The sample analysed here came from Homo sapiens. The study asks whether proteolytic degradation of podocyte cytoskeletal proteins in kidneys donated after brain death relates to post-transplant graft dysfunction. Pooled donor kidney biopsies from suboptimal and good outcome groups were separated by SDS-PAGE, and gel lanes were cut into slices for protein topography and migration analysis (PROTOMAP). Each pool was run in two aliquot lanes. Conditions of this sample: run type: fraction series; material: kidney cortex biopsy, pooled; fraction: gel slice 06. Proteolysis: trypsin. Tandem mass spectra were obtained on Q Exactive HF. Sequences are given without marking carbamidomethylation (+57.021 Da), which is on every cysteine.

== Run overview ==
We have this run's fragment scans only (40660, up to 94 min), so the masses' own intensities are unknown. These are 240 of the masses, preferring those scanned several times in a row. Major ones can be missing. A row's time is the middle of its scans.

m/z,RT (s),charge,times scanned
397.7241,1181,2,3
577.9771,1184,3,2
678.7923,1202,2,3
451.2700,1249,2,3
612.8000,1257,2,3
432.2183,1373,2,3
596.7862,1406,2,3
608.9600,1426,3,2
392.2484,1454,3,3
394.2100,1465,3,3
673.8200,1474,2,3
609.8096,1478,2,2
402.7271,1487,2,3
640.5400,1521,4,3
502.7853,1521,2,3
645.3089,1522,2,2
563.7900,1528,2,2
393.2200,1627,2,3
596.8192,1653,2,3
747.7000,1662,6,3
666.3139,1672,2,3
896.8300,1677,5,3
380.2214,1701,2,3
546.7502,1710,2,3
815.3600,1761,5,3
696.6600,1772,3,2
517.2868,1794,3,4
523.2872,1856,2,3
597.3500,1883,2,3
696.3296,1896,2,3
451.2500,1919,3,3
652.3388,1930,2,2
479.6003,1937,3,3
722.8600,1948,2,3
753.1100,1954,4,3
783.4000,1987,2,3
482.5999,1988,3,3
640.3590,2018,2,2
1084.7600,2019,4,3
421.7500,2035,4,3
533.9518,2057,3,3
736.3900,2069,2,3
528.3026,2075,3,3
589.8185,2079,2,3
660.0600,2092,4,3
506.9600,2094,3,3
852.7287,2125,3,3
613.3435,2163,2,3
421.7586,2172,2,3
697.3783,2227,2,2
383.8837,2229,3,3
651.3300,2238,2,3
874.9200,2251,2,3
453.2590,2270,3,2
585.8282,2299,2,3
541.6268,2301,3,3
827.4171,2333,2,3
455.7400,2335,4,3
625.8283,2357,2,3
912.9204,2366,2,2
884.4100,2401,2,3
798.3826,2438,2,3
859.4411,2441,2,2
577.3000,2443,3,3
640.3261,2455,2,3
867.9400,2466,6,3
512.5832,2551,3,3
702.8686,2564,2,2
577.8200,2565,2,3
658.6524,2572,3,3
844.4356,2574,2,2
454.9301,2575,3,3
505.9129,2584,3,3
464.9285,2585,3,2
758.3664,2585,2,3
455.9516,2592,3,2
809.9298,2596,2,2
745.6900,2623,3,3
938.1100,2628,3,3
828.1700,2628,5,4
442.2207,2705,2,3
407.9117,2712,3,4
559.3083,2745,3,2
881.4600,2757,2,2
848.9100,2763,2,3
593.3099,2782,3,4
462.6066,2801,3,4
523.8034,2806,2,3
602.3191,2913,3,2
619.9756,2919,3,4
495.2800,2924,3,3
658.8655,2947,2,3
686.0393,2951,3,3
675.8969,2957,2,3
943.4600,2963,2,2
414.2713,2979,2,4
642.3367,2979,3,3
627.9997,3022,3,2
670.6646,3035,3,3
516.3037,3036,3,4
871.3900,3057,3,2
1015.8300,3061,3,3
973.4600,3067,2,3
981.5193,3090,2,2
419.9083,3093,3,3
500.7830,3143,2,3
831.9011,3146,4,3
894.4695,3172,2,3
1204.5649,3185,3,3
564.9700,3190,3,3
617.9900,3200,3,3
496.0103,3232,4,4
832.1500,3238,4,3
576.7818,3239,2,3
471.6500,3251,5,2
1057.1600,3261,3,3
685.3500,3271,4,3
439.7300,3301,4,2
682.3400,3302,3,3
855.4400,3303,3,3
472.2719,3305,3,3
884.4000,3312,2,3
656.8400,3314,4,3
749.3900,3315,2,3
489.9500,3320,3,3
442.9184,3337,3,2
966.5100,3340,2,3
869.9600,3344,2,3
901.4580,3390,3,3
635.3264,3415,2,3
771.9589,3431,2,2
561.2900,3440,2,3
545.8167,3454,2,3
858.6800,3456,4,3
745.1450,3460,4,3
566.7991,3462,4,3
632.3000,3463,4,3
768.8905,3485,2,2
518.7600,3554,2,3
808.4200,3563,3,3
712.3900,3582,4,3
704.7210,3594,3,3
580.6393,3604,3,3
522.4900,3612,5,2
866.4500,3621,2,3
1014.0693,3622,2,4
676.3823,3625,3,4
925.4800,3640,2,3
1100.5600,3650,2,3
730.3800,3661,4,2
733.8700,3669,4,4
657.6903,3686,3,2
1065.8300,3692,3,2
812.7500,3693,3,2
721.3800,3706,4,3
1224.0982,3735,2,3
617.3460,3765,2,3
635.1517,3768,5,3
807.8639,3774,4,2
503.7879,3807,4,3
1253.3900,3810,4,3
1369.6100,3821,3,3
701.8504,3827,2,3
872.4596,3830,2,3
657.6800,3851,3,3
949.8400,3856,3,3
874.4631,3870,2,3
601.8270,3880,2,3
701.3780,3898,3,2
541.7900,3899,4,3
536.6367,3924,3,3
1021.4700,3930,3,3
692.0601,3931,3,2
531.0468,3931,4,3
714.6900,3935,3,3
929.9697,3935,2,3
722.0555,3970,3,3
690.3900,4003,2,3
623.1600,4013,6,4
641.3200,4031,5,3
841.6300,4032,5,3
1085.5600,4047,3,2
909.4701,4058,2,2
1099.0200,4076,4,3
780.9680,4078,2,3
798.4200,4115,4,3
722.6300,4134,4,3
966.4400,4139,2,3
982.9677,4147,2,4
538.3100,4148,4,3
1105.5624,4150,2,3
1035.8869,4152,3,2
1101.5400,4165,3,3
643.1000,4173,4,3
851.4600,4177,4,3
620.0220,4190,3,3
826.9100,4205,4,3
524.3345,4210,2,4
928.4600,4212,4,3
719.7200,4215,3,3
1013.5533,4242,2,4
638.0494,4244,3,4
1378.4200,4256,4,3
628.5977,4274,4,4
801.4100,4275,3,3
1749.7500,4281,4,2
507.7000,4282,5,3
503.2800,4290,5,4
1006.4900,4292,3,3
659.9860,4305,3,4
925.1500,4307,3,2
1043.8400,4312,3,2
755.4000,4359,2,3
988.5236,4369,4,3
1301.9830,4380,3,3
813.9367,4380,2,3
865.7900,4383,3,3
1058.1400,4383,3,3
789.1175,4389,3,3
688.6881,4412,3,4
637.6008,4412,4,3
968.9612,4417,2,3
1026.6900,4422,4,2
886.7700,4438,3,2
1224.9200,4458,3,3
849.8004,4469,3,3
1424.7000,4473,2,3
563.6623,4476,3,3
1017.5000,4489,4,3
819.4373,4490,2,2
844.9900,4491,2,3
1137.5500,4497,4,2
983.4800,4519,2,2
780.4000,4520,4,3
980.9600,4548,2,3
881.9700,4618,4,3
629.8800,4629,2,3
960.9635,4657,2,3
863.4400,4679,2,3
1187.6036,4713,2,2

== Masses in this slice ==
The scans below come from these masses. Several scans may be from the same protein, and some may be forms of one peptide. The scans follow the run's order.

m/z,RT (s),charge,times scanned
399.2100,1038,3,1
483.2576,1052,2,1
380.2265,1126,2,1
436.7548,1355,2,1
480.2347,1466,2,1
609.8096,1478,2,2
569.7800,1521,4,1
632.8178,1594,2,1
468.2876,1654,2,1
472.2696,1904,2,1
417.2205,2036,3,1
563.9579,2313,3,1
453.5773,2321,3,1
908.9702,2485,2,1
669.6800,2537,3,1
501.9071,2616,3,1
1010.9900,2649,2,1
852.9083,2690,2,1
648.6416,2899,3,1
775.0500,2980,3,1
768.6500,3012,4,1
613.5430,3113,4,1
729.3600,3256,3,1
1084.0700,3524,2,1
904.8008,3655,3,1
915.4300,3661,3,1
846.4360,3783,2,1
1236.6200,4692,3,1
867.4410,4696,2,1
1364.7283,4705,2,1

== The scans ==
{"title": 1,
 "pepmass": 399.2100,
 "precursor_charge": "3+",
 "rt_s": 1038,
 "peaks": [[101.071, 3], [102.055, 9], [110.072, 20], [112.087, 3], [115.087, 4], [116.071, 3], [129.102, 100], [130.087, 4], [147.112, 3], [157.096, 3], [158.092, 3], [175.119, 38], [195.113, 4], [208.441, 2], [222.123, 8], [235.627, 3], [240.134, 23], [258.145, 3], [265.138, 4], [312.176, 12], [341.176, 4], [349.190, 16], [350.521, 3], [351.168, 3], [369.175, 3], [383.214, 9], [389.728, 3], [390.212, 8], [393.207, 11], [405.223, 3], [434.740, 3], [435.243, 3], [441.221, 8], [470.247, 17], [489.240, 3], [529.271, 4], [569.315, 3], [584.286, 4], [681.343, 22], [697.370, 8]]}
Best candidate: EKEKPNSAHR
Confidence in the match: 0.99
From: Protein diaphanous homolog 1 (DIAPH1, O60610)
Annotation:
175.119  y1
312.176  y2
383.214  y3
470.247  y4
235.627  y4 2+
584.286  y5
681.343  y6
341.176  y6 2+
405.223  y7 2+
258.145  b2
158.092  y1-NH3
240.134  b2-H2O
369.175  b3-H2O
102.055  a1
393.207  precursor-H2O 3+
110.072  imm. H
112.087  imm. R-NH3

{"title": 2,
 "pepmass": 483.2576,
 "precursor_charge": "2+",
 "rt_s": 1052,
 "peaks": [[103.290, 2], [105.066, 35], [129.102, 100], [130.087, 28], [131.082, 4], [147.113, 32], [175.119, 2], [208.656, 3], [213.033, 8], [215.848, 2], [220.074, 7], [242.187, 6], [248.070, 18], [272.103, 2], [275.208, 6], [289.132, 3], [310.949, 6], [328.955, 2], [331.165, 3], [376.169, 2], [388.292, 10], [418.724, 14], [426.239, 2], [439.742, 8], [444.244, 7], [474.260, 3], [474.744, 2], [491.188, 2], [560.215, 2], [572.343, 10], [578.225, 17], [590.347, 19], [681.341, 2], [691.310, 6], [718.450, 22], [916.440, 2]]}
Best candidate: SCKSDLKK
Confidence in the match: 0.99
From: Golgi apparatus protein 1 (GLG1, Q92896)
Annotation:
147.113  y1
275.208  y2
388.292  y3
590.347  y5
718.450  y6
439.742  y7 2+
248.070  b2
376.169  b3
578.225  b5
691.310  b6
129.102  y1-H2O
130.087  y1-NH3
572.343  y5-H2O
560.215  b5-H2O
220.074  a2
474.744  precursor-NH3 2+
242.187  int LK
289.132  int CK
444.244  int KSDL

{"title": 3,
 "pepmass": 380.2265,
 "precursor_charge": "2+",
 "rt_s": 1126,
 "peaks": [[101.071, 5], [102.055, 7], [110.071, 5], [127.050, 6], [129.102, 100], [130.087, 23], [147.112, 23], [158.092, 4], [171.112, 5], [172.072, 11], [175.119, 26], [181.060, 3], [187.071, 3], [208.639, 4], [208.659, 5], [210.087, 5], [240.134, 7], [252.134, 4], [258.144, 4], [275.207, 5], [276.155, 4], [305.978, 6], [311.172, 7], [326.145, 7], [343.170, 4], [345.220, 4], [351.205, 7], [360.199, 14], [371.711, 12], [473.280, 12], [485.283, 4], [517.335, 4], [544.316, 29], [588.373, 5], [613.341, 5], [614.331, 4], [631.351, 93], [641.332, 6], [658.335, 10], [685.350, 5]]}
Best candidate: KSAIGQR
Confidence in the match: 0.99
From: DNA-directed RNA polymerase II subunit RPB2 (POLR2B, P30876)
Annotation:
175.119  y1
360.199  y3
473.280  y4
544.316  y5
631.351  y6
158.092  y1-NH3
343.170  y3-NH3
613.341  y6-H2O
614.331  y6-NH3
371.711  precursor-NH3 2+
171.112  int IG
101.071  imm. Q

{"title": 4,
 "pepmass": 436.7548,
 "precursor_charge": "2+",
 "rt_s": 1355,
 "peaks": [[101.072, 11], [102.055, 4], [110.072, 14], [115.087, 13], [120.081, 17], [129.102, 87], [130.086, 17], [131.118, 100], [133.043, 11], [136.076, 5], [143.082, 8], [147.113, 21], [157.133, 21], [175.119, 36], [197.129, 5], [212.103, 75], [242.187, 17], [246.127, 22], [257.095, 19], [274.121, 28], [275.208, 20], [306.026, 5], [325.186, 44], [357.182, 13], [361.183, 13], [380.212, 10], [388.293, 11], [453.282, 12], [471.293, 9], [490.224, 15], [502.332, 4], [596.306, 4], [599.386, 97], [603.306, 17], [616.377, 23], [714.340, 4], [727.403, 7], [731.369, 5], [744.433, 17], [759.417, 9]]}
Best candidate: LCPNIKK
Confidence in the match: 0.99
From: Golgi apparatus protein 1 (GLG1, Q92896)
Annotation:
147.113  y1
275.208  y2
388.293  y3
502.332  y4
599.386  y5
759.417  y6
380.212  y6 2+
274.121  b2
129.102  y1-H2O
130.086  y1-NH3
246.127  a2
325.186  int PNI
453.282  int PNIK
133.043  imm. C(cam)
Probable second peptide in the scan: AAQLEGER (2+), giving b2 143.082, y1 175.119, y3 361.183, y4 490.224, y5 603.306, y6 731.369

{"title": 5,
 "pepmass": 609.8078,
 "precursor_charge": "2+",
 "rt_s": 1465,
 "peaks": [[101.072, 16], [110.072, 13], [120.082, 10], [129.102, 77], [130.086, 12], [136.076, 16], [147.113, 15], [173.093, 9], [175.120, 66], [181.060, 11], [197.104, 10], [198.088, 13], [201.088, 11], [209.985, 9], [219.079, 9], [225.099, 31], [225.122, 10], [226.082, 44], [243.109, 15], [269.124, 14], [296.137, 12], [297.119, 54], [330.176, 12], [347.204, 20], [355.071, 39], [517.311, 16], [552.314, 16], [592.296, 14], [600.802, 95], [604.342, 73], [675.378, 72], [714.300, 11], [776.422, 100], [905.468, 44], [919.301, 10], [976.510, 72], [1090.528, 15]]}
Best candidate: QNAETASAVATR
Confidence in the match: 0.99
From: Nuclear receptor coactivator 7 (NCOA7, Q8NI08)
Annotation:
175.120  y1
347.204  y3
517.311  y5
604.342  y6
675.378  y7
776.422  y8
905.468  y9
976.510  y10
243.109  b2
330.176  y3-NH3
225.099  b2-H2O
226.082  b2-NH3
296.137  b3-H2O
297.119  b3-NH3
101.072  a1
600.802  precursor-H2O 2+
173.093  int TA
201.088  int AE

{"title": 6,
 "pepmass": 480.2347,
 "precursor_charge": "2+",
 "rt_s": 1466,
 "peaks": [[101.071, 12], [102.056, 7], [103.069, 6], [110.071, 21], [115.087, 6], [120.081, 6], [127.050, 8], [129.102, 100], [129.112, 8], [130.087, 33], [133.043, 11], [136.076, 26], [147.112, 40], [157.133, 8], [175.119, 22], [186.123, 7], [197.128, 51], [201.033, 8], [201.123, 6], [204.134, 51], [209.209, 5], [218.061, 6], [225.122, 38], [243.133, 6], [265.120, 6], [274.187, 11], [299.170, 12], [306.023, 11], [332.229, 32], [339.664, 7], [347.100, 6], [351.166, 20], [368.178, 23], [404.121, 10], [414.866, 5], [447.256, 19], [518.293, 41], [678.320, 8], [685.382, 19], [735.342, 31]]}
Best candidate: [-17.0265]-QLGCADKGK
Confidence in the match: 0.99
From: Scavenger receptor cysteine-rich type 1 protein M130 (CD163, Q86VB7)
Annotation:
147.112  y1
204.134  y2
332.229  y3
447.256  y4
518.293  y5
678.320  y6
339.664  y6 2+
735.342  y7
368.178  y7 2+
225.122  b2
129.102  y1-H2O
130.087  y1-NH3
186.123  y2-H2O
265.120  b3-NH3
197.128  a2
347.100  int CAD
404.121  int GCAD
101.071  imm. Q
133.043  imm. C(cam)

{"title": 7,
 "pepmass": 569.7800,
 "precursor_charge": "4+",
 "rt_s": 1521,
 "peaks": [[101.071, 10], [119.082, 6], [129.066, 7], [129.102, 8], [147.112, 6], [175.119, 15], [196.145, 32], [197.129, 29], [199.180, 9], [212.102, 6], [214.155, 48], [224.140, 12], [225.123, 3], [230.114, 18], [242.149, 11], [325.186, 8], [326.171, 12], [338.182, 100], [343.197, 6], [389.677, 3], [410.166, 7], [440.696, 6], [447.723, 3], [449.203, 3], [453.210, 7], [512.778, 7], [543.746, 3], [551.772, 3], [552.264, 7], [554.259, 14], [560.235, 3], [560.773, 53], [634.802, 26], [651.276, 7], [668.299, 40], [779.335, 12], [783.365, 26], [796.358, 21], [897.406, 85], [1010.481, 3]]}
Best candidate: not identified

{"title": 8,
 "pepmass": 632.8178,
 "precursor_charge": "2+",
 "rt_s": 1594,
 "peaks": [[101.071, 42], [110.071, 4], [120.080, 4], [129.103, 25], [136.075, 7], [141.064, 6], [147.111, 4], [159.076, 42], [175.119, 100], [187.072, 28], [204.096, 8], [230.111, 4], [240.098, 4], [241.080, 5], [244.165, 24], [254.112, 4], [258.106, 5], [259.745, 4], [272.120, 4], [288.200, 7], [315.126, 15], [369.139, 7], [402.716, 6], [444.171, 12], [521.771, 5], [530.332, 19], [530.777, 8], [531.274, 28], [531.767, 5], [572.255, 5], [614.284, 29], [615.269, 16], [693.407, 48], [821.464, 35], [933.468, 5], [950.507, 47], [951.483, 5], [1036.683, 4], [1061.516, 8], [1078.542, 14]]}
Best candidate: DAQEQYNKLR
Confidence in the match: 0.99
From: Protein diaphanous homolog 1 (DIAPH1, O60610)
Annotation:
175.119  y1
288.200  y2
530.332  y4
693.407  y5
821.464  y6
950.507  y7
187.072  b2
315.126  b3
444.171  b4
402.716  y6-NH3 2+
933.468  y7-NH3
530.777  y8-H2O 2+
531.274  y8-NH3 2+
159.076  a2
240.098  int QE-H2O
258.106  int QE
101.071  imm. Q
136.075  imm. Y

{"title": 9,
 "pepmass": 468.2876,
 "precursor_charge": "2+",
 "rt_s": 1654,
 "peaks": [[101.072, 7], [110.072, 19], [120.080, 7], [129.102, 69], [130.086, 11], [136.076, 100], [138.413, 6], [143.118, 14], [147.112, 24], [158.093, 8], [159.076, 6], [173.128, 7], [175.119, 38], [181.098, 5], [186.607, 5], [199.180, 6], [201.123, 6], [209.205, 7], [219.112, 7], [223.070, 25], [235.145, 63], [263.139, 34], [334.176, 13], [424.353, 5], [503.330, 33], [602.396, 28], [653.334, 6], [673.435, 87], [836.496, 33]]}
Best candidate: VYAVLSKR
Confidence in the match: 0.99
From: Elongation factor-like GTPase 1 (EFL1, Q7Z2Z2)
Annotation:
175.119  y1
503.330  y4
602.396  y5
673.435  y6
836.496  y7
263.139  b2
334.176  b3
158.093  y1-NH3
235.145  a2
173.128  int LS-CO
201.123  int LS
136.076  imm. Y

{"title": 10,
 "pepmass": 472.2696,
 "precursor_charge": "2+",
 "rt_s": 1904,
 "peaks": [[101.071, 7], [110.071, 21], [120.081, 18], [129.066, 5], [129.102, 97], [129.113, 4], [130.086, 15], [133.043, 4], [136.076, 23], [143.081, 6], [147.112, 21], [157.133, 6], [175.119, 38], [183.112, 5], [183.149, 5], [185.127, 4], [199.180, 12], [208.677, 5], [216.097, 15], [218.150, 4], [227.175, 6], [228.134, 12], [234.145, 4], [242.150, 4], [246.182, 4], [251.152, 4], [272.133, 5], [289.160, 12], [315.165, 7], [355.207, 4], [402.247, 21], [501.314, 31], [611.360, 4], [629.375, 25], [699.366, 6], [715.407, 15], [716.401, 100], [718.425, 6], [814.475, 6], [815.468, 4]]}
Best candidate: AGVSQVLNR
Confidence in the match: 0.99
From: DNA-directed RNA polymerase II subunit RPB2 (POLR2B, P30876)
Annotation:
175.119  y1
289.160  y2
402.247  y3
501.314  y4
629.375  y5
716.401  y6
815.468  y7
129.066  b2
228.134  b3
315.165  b4
272.133  y2-NH3
699.366  y6-NH3
101.071  a2
216.097  int SQ
129.113  imm. R

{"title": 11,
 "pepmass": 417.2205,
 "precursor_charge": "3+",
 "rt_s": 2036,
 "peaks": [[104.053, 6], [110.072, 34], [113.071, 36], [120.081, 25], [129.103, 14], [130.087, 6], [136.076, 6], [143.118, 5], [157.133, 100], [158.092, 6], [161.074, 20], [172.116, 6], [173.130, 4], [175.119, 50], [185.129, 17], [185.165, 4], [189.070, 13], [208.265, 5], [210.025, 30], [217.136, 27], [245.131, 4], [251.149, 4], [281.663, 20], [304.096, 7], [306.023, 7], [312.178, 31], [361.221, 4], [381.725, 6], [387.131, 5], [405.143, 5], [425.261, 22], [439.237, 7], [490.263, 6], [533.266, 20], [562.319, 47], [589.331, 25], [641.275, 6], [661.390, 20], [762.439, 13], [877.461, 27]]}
Best candidate: ALGMDTVHIHR
Confidence in the match: 0.99
From: 5-oxoprolinase (OPLAH, O14841)
Annotation:
175.119  y1
312.178  y2
425.261  y3
562.319  y4
281.663  y4 2+
661.390  y5
762.439  y6
381.725  y6 2+
877.461  y7
439.237  y7 2+
533.266  y9 2+
185.129  b2
158.092  y1-NH3
157.133  a2
161.074  int GM-CO
189.070  int GM
251.149  int HI
304.096  int GMD
405.143  int GMDT
104.053  imm. M
110.072  imm. H

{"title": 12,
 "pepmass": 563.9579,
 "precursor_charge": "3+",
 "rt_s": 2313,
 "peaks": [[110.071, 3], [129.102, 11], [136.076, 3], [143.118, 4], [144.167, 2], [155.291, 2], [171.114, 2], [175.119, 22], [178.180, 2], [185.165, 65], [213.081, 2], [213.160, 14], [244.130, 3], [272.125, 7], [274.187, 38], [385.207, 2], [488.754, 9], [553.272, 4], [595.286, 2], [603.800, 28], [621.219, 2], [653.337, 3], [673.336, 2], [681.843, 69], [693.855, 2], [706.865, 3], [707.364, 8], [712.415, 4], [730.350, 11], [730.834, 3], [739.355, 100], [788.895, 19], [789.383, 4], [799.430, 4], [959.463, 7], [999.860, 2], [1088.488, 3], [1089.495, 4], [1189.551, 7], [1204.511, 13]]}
Best candidate: LVDGVTECSGRLEVR
Confidence in the match: 0.99
From: Scavenger receptor cysteine-rich type 1 protein M130 (CD163, Q86VB7)
Annotation:
175.119  y1
274.187  y2
488.754  y8 2+
553.272  y9 2+
603.800  y10 2+
653.337  y11 2+
681.843  y12 2+
739.355  y13 2+
788.895  y14 2+
213.160  b2
385.207  b4
712.415  y6-NH3
959.463  y8-NH3
1189.551  y10-NH3
595.286  y10-NH3 2+
673.336  y12-NH3 2+
730.350  y13-H2O 2+
730.834  y13-NH3 2+
185.165  a2
272.125  int VDG

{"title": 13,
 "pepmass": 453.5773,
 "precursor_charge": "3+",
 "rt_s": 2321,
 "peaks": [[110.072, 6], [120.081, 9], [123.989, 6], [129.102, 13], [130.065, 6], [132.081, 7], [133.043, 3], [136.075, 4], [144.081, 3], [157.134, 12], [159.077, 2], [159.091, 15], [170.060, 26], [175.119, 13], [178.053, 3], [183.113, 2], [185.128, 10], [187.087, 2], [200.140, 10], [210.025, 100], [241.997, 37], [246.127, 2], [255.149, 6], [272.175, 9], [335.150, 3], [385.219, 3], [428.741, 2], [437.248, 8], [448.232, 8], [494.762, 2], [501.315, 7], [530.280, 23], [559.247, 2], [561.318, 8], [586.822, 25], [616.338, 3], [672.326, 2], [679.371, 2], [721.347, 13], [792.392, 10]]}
Best candidate: WIADRTDVNIR
Confidence in the match: 0.99
From: Dolichyl-diphosphooligosaccharide--protein glycosyltransferase subunit MAGT1 (MAGT1, Q9H0U3)
Annotation:
175.119  y1
501.315  y4
616.338  y5
437.248  y7 2+
494.762  y8 2+
530.280  y9 2+
586.822  y10 2+
385.219  y3-NH3
272.175  a2
159.091  imm. W

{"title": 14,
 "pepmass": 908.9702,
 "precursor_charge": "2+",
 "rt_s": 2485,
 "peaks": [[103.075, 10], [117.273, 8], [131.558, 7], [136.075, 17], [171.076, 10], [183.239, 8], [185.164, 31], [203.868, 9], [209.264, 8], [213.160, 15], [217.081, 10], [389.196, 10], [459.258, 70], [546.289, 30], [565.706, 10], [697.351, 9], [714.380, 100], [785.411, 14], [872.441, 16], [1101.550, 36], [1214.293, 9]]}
Best candidate: VLDTSSLTQSAPASPTNK
Confidence in the match: 0.90
From: Regulatory-associated protein of mTOR (RPTOR, Q8N122)
Annotation:
459.258  y4
546.289  y5
714.380  y7
785.411  y8
872.441  y9
1101.550  y11
213.160  b2
697.351  y7-NH3
185.164  a2
217.081  int DT

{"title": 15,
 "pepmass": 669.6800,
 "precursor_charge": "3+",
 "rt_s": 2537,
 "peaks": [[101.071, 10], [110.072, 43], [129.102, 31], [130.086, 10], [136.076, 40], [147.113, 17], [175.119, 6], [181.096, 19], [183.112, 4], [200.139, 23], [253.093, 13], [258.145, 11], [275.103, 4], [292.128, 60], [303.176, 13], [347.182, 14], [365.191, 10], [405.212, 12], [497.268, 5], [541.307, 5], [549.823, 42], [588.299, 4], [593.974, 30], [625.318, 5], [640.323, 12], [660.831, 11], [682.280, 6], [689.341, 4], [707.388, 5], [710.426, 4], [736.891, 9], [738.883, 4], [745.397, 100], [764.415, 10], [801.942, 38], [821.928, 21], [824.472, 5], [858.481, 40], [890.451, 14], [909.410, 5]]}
Best candidate: NLHDNLSDLRAQVAANQK
Confidence in the match: 0.90
From: 5-oxoprolinase (OPLAH, O14841)
Annotation:
147.113  y1
549.823  y10 2+
707.388  y13 2+
764.415  y14 2+
821.928  y15 2+
890.451  y16 2+
593.974  y16 3+
365.191  b3
909.410  b8
625.318  b11 2+
689.341  b12 2+
738.883  b13 2+
129.102  y1-H2O
130.086  y1-NH3
258.145  y2-NH3
541.307  y10-NH3 2+
347.182  b3-H2O
200.139  a2
101.071  imm. Q
110.072  imm. H

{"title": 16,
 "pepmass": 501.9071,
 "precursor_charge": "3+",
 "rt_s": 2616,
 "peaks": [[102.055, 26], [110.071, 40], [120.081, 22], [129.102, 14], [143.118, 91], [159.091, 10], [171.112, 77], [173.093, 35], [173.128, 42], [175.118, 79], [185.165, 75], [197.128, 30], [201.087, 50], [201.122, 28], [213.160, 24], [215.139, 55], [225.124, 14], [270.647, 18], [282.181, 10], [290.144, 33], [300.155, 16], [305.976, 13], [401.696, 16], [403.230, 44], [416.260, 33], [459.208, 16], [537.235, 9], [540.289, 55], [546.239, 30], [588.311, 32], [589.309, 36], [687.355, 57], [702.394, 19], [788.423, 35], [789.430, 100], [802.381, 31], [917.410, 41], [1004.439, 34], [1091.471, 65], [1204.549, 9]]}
Best candidate: VAELSSDDFHLDR
Confidence in the match: 0.99
From: Golgi apparatus protein 1 (GLG1, Q92896)
Annotation:
175.118  y1
290.144  y2
403.230  y3
540.289  y4
270.647  y4 2+
687.355  y5
802.381  y6
401.696  y6 2+
917.410  y7
459.208  y7 2+
1004.439  y8
1091.471  y9
546.239  y9 2+
1204.549  y10
171.112  b2
300.155  b3
537.235  y9-H2O 2+
143.118  a2
173.093  int AE-CO
173.128  int LS-CO
201.087  int AE
201.122  int LS
102.055  imm. E
110.071  imm. H
120.081  imm. F

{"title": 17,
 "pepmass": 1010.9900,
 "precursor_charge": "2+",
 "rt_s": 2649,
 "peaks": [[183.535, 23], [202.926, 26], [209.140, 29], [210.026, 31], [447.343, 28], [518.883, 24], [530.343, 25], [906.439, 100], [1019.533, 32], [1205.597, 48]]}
Best candidate: LASPSEETWITCDNKIR as its M+1 isotope
Confidence in the match: 0.90
From: Scavenger receptor cysteine-rich type 1 protein M130 (CD163, Q86VB7)
Annotation:
530.343  y4
906.439  y7
1019.533  y8
1205.597  y9

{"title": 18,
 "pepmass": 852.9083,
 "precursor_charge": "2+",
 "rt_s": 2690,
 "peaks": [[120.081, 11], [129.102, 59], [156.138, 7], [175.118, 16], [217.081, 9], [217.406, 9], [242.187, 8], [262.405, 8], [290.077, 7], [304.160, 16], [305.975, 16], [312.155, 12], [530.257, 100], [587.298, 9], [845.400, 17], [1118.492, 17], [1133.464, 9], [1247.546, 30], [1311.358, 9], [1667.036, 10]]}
Best candidate: DTLKECLSLDPEER
Confidence in the match: 0.99
From: Nuclear receptor coactivator 7 (NCOA7, Q8NI08)
Annotation:
175.118  y1
304.160  y2
530.257  y4
845.400  y7
1247.546  y10
217.081  b2
587.298  b5
312.155  b3-H2O
242.187  int LK
290.077  int EC

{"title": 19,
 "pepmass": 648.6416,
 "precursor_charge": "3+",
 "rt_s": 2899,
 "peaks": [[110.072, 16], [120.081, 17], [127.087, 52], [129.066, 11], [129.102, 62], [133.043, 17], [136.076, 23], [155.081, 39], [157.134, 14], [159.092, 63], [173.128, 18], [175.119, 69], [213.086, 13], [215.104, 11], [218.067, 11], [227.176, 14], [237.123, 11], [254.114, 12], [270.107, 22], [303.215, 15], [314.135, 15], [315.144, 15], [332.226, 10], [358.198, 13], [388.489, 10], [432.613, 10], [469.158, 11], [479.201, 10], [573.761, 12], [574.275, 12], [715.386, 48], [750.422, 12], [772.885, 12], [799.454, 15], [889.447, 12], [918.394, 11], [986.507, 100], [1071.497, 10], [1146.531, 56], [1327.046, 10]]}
Best candidate: GPDTLWQCPSSPWEKR
Confidence in the match: 0.99
From: Scavenger receptor cysteine-rich type 1 protein M130 (CD163, Q86VB7)
Annotation:
175.119  y1
303.215  y2
715.386  y5
358.198  y5 2+
889.447  y7
986.507  y8
1146.531  y9
573.761  y9 2+
155.081  b2
270.107  b3
127.087  a2
213.086  int PD
314.135  int PDT
315.144  int WQ
133.043  imm. C(cam)
159.092  imm. W

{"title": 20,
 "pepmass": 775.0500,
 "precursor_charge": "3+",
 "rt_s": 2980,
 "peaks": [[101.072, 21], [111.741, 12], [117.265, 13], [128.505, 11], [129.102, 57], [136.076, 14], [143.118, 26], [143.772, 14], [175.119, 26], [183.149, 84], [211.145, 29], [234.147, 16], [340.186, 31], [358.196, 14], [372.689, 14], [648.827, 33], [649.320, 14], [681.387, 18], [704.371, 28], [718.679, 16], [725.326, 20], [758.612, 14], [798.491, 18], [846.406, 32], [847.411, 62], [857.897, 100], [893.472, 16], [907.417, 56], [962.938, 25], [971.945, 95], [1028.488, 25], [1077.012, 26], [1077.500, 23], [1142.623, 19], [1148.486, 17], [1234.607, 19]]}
Best candidate: GLPLEVSSEDHMDDGSPIRLR
Confidence in the match: 0.90
From: 5-oxoprolinase (OPLAH, O14841)
Annotation:
175.119  y1
798.491  y7
648.827  y11 2+
857.897  y15 2+
907.417  y16 2+
971.945  y17 2+
1028.488  y18 2+
1077.012  y19 2+
962.938  y17-H2O 2+
143.118  a2
183.149  int LP-CO
211.145  int LP
340.186  int PLE

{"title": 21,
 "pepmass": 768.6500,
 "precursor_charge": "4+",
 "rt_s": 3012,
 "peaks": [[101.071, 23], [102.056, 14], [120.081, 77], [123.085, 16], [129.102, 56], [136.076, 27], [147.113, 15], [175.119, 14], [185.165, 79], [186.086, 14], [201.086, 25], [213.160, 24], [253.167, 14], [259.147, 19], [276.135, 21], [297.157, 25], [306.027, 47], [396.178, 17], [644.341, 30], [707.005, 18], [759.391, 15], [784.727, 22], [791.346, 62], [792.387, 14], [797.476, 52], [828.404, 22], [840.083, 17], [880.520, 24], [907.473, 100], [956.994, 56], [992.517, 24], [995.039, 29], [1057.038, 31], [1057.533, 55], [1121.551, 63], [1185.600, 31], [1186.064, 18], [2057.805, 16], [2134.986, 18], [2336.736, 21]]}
Best candidate: LVQGGVFQEEAVTEALRAPGKVPNCSGTR as its M+1 isotope
Confidence in the match: 0.85
From: 5-oxoprolinase (OPLAH, O14841)
Annotation:
175.119  y1
791.346  y7
396.178  y7 2+
907.473  y17 2+
956.994  y18 2+
992.517  y19 2+
1057.038  y20 2+
1121.551  y21 2+
1185.600  y22 2+
213.160  b2
1057.533  y10-H2O
185.165  a2
186.086  int QG
201.086  int EA
276.135  int FQ
101.071  imm. Q
102.056  imm. E
120.081  imm. F

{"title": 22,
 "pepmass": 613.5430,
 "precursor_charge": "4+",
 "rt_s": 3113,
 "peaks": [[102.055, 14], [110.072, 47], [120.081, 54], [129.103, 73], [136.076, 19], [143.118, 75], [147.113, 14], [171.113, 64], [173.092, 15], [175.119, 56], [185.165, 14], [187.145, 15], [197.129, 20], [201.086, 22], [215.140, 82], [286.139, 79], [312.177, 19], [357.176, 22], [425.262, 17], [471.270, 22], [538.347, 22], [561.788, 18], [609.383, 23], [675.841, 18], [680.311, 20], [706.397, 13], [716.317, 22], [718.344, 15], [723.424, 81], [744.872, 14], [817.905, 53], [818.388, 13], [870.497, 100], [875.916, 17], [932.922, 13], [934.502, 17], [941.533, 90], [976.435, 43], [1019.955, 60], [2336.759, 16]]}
Compared with scan 16, this peptide measures about 947.44 Da heavier. Recurring here: that scan's b2 and y1. Moved by the same mass, divided by the ion's charge: scan 16's y7 2+ to 932.922 (y14 2+ here), y9 2+ to 1019.955 (y16 2+ here).
Best candidate: VAELSSDDFHLDRHLYFACR
Confidence in the match: 0.90
From: Golgi apparatus protein 1 (GLG1, Q92896)
Annotation:
175.119  y1
716.317  y5
561.788  y8 2+
675.841  y10 2+
817.905  y12 2+
932.922  y14 2+
1019.955  y16 2+
680.311  y16 3+
171.113  b2
143.118  a2
102.055  imm. E
110.072  imm. H
120.081  imm. F
136.076  imm. Y

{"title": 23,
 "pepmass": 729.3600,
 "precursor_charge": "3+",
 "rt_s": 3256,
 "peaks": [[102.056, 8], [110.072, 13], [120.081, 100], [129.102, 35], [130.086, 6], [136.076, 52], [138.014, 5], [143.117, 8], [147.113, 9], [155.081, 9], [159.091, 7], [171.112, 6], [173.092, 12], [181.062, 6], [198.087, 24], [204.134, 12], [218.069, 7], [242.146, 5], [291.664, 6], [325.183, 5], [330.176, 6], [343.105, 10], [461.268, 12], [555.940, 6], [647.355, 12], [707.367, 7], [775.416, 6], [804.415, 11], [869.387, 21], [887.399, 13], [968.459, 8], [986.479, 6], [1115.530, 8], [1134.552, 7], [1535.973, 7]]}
Best candidate: EACAGRLEVFYNGAWGTVGK as its M+1 isotope
Confidence in the match: 0.75
Lower-ranked matches: EACAGRLEVFYN[+0.9840]GAWGTVGK (confidence 0.15)
From: Scavenger receptor cysteine-rich type 1 protein M130 (CD163, Q86VB7)
Annotation (first sequence):
147.113  y1
204.134  y2
461.268  y5
647.355  y6
775.416  y8
887.399  b8
986.479  b9
129.102  y1-H2O
130.086  y1-NH3
343.105  b3-H2O
869.387  b8-H2O
968.459  b9-H2O
1115.530  b10-H2O
102.056  a1
173.092  a2
120.081  imm. F
136.076  imm. Y
159.091  imm. W

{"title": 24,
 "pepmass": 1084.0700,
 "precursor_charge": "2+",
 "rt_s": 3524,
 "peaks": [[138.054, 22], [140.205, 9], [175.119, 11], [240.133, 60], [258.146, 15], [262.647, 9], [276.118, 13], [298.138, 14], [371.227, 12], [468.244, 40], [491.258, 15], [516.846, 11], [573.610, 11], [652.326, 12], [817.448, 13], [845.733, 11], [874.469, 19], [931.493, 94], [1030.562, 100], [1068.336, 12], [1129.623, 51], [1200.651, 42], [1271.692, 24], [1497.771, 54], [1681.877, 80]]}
Best candidate: GSILDPSPEAAVVGGNVLTSQR
Confidence in the match: 0.99
From: 5-oxoprolinase (OPLAH, O14841)
Annotation:
175.119  y1
491.258  y4
817.448  y7
874.469  y8
931.493  y9
1030.562  y10
1129.623  y11
1200.651  y12
1271.692  y13
1681.877  y17
258.146  b3
371.227  b4
240.133  b3-H2O
468.244  b5-H2O
652.326  b7-H2O
298.138  int PEA

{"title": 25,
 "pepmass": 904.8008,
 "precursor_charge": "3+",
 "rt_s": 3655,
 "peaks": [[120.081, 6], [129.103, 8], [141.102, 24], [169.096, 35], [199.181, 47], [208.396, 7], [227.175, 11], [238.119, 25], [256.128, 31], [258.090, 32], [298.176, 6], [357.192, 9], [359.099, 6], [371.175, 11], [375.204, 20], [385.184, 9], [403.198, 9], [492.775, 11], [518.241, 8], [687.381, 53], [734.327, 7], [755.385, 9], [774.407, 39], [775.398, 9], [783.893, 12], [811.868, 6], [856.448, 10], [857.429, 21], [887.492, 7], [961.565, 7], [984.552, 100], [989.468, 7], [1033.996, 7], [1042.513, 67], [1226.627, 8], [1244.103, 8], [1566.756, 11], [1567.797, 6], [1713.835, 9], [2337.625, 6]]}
Best candidate: LLPASFPCIFGPGENQPLSPEASRK
Confidence in the match: 0.90
From: 5-oxoprolinase (OPLAH, O14841)
Annotation:
687.381  y6
774.407  y7
887.492  y8
984.552  y9
492.775  y9 2+
755.385  y14 2+
783.893  y15 2+
1713.835  y16
857.429  y16 2+
1042.513  y19 2+
227.175  b2
129.103  y1-H2O
1033.996  y19-NH3 2+
199.181  a2
141.102  int PA-CO
169.096  int PA
238.119  int PAS-H2O
256.128  int PAS
258.090  int PC
298.176  int PLS
371.175  int PCI
403.198  int PASF
518.241  int FPCI
120.081  imm. F

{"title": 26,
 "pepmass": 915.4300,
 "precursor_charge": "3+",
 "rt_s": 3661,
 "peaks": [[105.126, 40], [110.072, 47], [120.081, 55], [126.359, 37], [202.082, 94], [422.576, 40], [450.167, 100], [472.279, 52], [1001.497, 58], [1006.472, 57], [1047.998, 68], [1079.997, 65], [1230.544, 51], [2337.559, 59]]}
Best candidate: unidentified

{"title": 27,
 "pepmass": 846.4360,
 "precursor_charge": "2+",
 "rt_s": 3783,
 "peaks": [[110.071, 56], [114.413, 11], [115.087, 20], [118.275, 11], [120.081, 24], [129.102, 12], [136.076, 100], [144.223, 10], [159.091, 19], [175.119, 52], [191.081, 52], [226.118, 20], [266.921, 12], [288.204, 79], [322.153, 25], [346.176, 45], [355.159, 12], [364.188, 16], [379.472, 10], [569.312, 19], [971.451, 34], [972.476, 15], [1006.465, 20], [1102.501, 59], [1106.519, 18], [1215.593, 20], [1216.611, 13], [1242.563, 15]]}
Best candidate: LSYLLMCLESAVHR
Confidence in the match: 0.90
From: Golgi apparatus protein 1 (GLG1, Q92896)
Annotation:
175.119  y1
569.312  y5
1102.501  y9
1215.593  y10
364.188  b3
346.176  b3-H2O
110.071  imm. H
136.076  imm. Y

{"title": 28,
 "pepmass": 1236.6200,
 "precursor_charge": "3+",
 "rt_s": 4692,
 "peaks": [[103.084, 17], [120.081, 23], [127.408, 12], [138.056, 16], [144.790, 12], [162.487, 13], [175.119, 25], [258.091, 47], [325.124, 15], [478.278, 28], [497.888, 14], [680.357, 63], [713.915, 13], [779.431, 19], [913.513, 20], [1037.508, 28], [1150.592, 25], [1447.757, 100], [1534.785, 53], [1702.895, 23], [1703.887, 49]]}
Best candidate: KALEAVATEVNSFLTN[+0.9840]GPCPASPLSLEEVAMGFVR as its M+2 isotope
Confidence in the match: 0.70
Lower-ranked matches: KALEAVATEVN[+0.9840]SFLTNGPCPASPLSLEEVAMGFVR as its M+2 isotope (confidence 0.10); KALEAVATEVNSFLTNGPCPASPLSLEEVAMGFVR as its M+3 isotope (confidence 0.10)
From: 5-oxoprolinase (OPLAH, O14841)
Annotation (first sequence):
175.119  y1
478.278  y4
680.357  y6
779.431  y7
1037.508  y9
1150.592  y10
1447.757  y13
1534.785  y14
1702.895  y16
913.513  b9
258.091  int PC
120.081  imm. F
1703.887  y16 isotope

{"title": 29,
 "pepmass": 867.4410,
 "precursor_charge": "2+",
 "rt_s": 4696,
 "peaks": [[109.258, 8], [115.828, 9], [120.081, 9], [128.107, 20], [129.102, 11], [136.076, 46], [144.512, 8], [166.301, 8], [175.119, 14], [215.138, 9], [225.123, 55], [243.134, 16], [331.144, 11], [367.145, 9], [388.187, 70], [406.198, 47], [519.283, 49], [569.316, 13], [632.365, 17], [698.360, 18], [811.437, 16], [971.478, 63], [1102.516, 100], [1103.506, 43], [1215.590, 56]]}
Against scan 27, this peptide measures about 42.01 Da heavier. Shared peaks include scan 27's y1, y5, y9 and y10. Moved by the same mass: that scan's b3 to 406.198.
Best candidate: [+42.0106]-LSYLLMCLESAVHR
Confidence in the match: 0.90
From: Golgi apparatus protein 1 (GLG1, Q92896)
Annotation:
175.119  y1
569.316  y5
698.360  y6
811.437  y7
971.478  y8
1102.516  y9
1215.590  y10
243.134  b2
406.198  b3
519.283  b4
632.365  b5
225.123  b2-H2O
388.187  b3-H2O
128.107  a1
215.138  a2
136.076  imm. Y

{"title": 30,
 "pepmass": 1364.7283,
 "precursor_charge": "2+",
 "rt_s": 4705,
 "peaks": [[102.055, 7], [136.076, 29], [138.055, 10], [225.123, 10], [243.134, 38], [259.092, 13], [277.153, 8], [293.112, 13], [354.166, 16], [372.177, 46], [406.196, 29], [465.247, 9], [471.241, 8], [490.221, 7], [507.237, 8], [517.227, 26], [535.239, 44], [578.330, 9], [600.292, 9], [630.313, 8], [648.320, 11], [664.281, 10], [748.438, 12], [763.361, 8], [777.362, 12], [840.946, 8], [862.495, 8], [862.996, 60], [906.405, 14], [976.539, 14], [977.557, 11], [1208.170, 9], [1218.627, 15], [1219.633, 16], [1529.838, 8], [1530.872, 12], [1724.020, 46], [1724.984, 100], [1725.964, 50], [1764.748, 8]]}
Best candidate: ELEYLEEVPPGNVLGIGGLQDFVLK
Confidence in the match: 0.90
From: Elongation factor-like GTPase 1 (EFL1, Q7Z2Z2)
Annotation:
862.495  y7
976.539  y9
1529.838  y15
243.134  b2
372.177  b3
535.239  b4
648.320  b5
777.362  b6
906.405  b7
225.123  b2-H2O
354.166  b3-H2O
517.227  b4-H2O
630.313  b5-H2O
102.055  a1
406.196  int LEY
465.247  int PPGNV
471.241  int LEEV
578.330  int PPGNVL
136.076  imm. Y

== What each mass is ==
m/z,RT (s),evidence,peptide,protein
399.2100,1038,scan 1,EKEKPNSAHR,DIAPH1
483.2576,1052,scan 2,SCKSDLKK,GLG1
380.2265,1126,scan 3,KSAIGQR,POLR2B
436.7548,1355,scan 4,LCPNIKK,GLG1
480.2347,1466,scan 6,[-17.0265]-QLGCADKGK,CD163
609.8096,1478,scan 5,QNAETASAVATR,NCOA7
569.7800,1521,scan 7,unassigned,-
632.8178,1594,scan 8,DAQEQYNKLR,DIAPH1
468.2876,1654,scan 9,VYAVLSKR,EFL1
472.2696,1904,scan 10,AGVSQVLNR,POLR2B
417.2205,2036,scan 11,ALGMDTVHIHR,OPLAH
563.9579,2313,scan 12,LVDGVTECSGRLEVR,CD163
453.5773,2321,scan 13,WIADRTDVNIR,MAGT1
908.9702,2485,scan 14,VLDTSSLTQSAPASPTNK,RPTOR
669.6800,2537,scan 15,NLHDNLSDLRAQVAANQK,OPLAH
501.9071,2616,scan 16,VAELSSDDFHLDR,GLG1
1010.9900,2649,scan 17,LASPSEETWITCDNKIR as its M+1 isotope,CD163
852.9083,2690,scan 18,DTLKECLSLDPEER,NCOA7
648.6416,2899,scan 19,GPDTLWQCPSSPWEKR,CD163
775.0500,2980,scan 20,GLPLEVSSEDHMDDGSPIRLR,OPLAH
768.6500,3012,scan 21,LVQGGVFQEEAVTEALRAPGKVPNCSGTR as its M+1 isotope,OPLAH
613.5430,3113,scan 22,VAELSSDDFHLDRHLYFACR,GLG1
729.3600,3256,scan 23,EACAGRLEVFYNGAWGTVGK as its M+1 isotope (uncertain),CD163
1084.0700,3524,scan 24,GSILDPSPEAAVVGGNVLTSQR,OPLAH
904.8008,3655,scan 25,LLPASFPCIFGPGENQPLSPEASRK,OPLAH
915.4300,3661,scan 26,unassigned,-
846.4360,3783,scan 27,LSYLLMCLESAVHR,GLG1
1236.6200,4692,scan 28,KALEAVATEVNSFLTN[+0.9840]GPCPASPLSLEEVAMGFVR as its M+2 isotope (uncertain),OPLAH
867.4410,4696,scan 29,[+42.0106]-LSYLLMCLESAVHR,GLG1
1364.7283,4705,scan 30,ELEYLEEVPPGNVLGIGGLQDFVLK,EFL1

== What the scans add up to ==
- Scans 1 and 8: 2 peptides of Protein diaphanous homolog 1 (DIAPH1, O60610). These scans cover residues 60-69 and 1096-1105 of its 1272 residues.
- Scans 2, 4, 16, 22, 27 and 29: 5 peptides of Golgi apparatus protein 1 (GLG1, Q92896). These scans cover residues 298-317, 375-382, 398-411 and 766-772 of its 1179 residues.
- Scans 3 and 10: 2 peptides of DNA-directed RNA polymerase II subunit RPB2 (POLR2B, P30876). These scans cover residues 249-255 and 464-472 of its 1174 residues.
- Scans 5 and 18: 2 peptides of Nuclear receptor coactivator 7 (NCOA7, Q8NI08). These scans cover residues 26-37 and 434-447 of its 942 residues.
- Scans 6, 12, 17, 19 and 23: 5 peptides of Scavenger receptor cysteine-rich type 1 protein M130 (CD163, Q86VB7). These scans cover residues 268-282, 833-852, 866-874 and 898-930 of its 1156 residues.
- Scans 9 and 30: 2 peptides of Elongation factor-like GTPase 1 (EFL1, Q7Z2Z2). These scans cover residues 570-594 and 999-1006 of its 1120 residues.
- Scans 11, 15, 20, 21, 24, 25 and 28: 7 peptides of 5-oxoprolinase (OPLAH, O14841). These scans cover residues 401-459, 502-512, 886-932, 979-999 and 1064-1085 of its 1288 residues.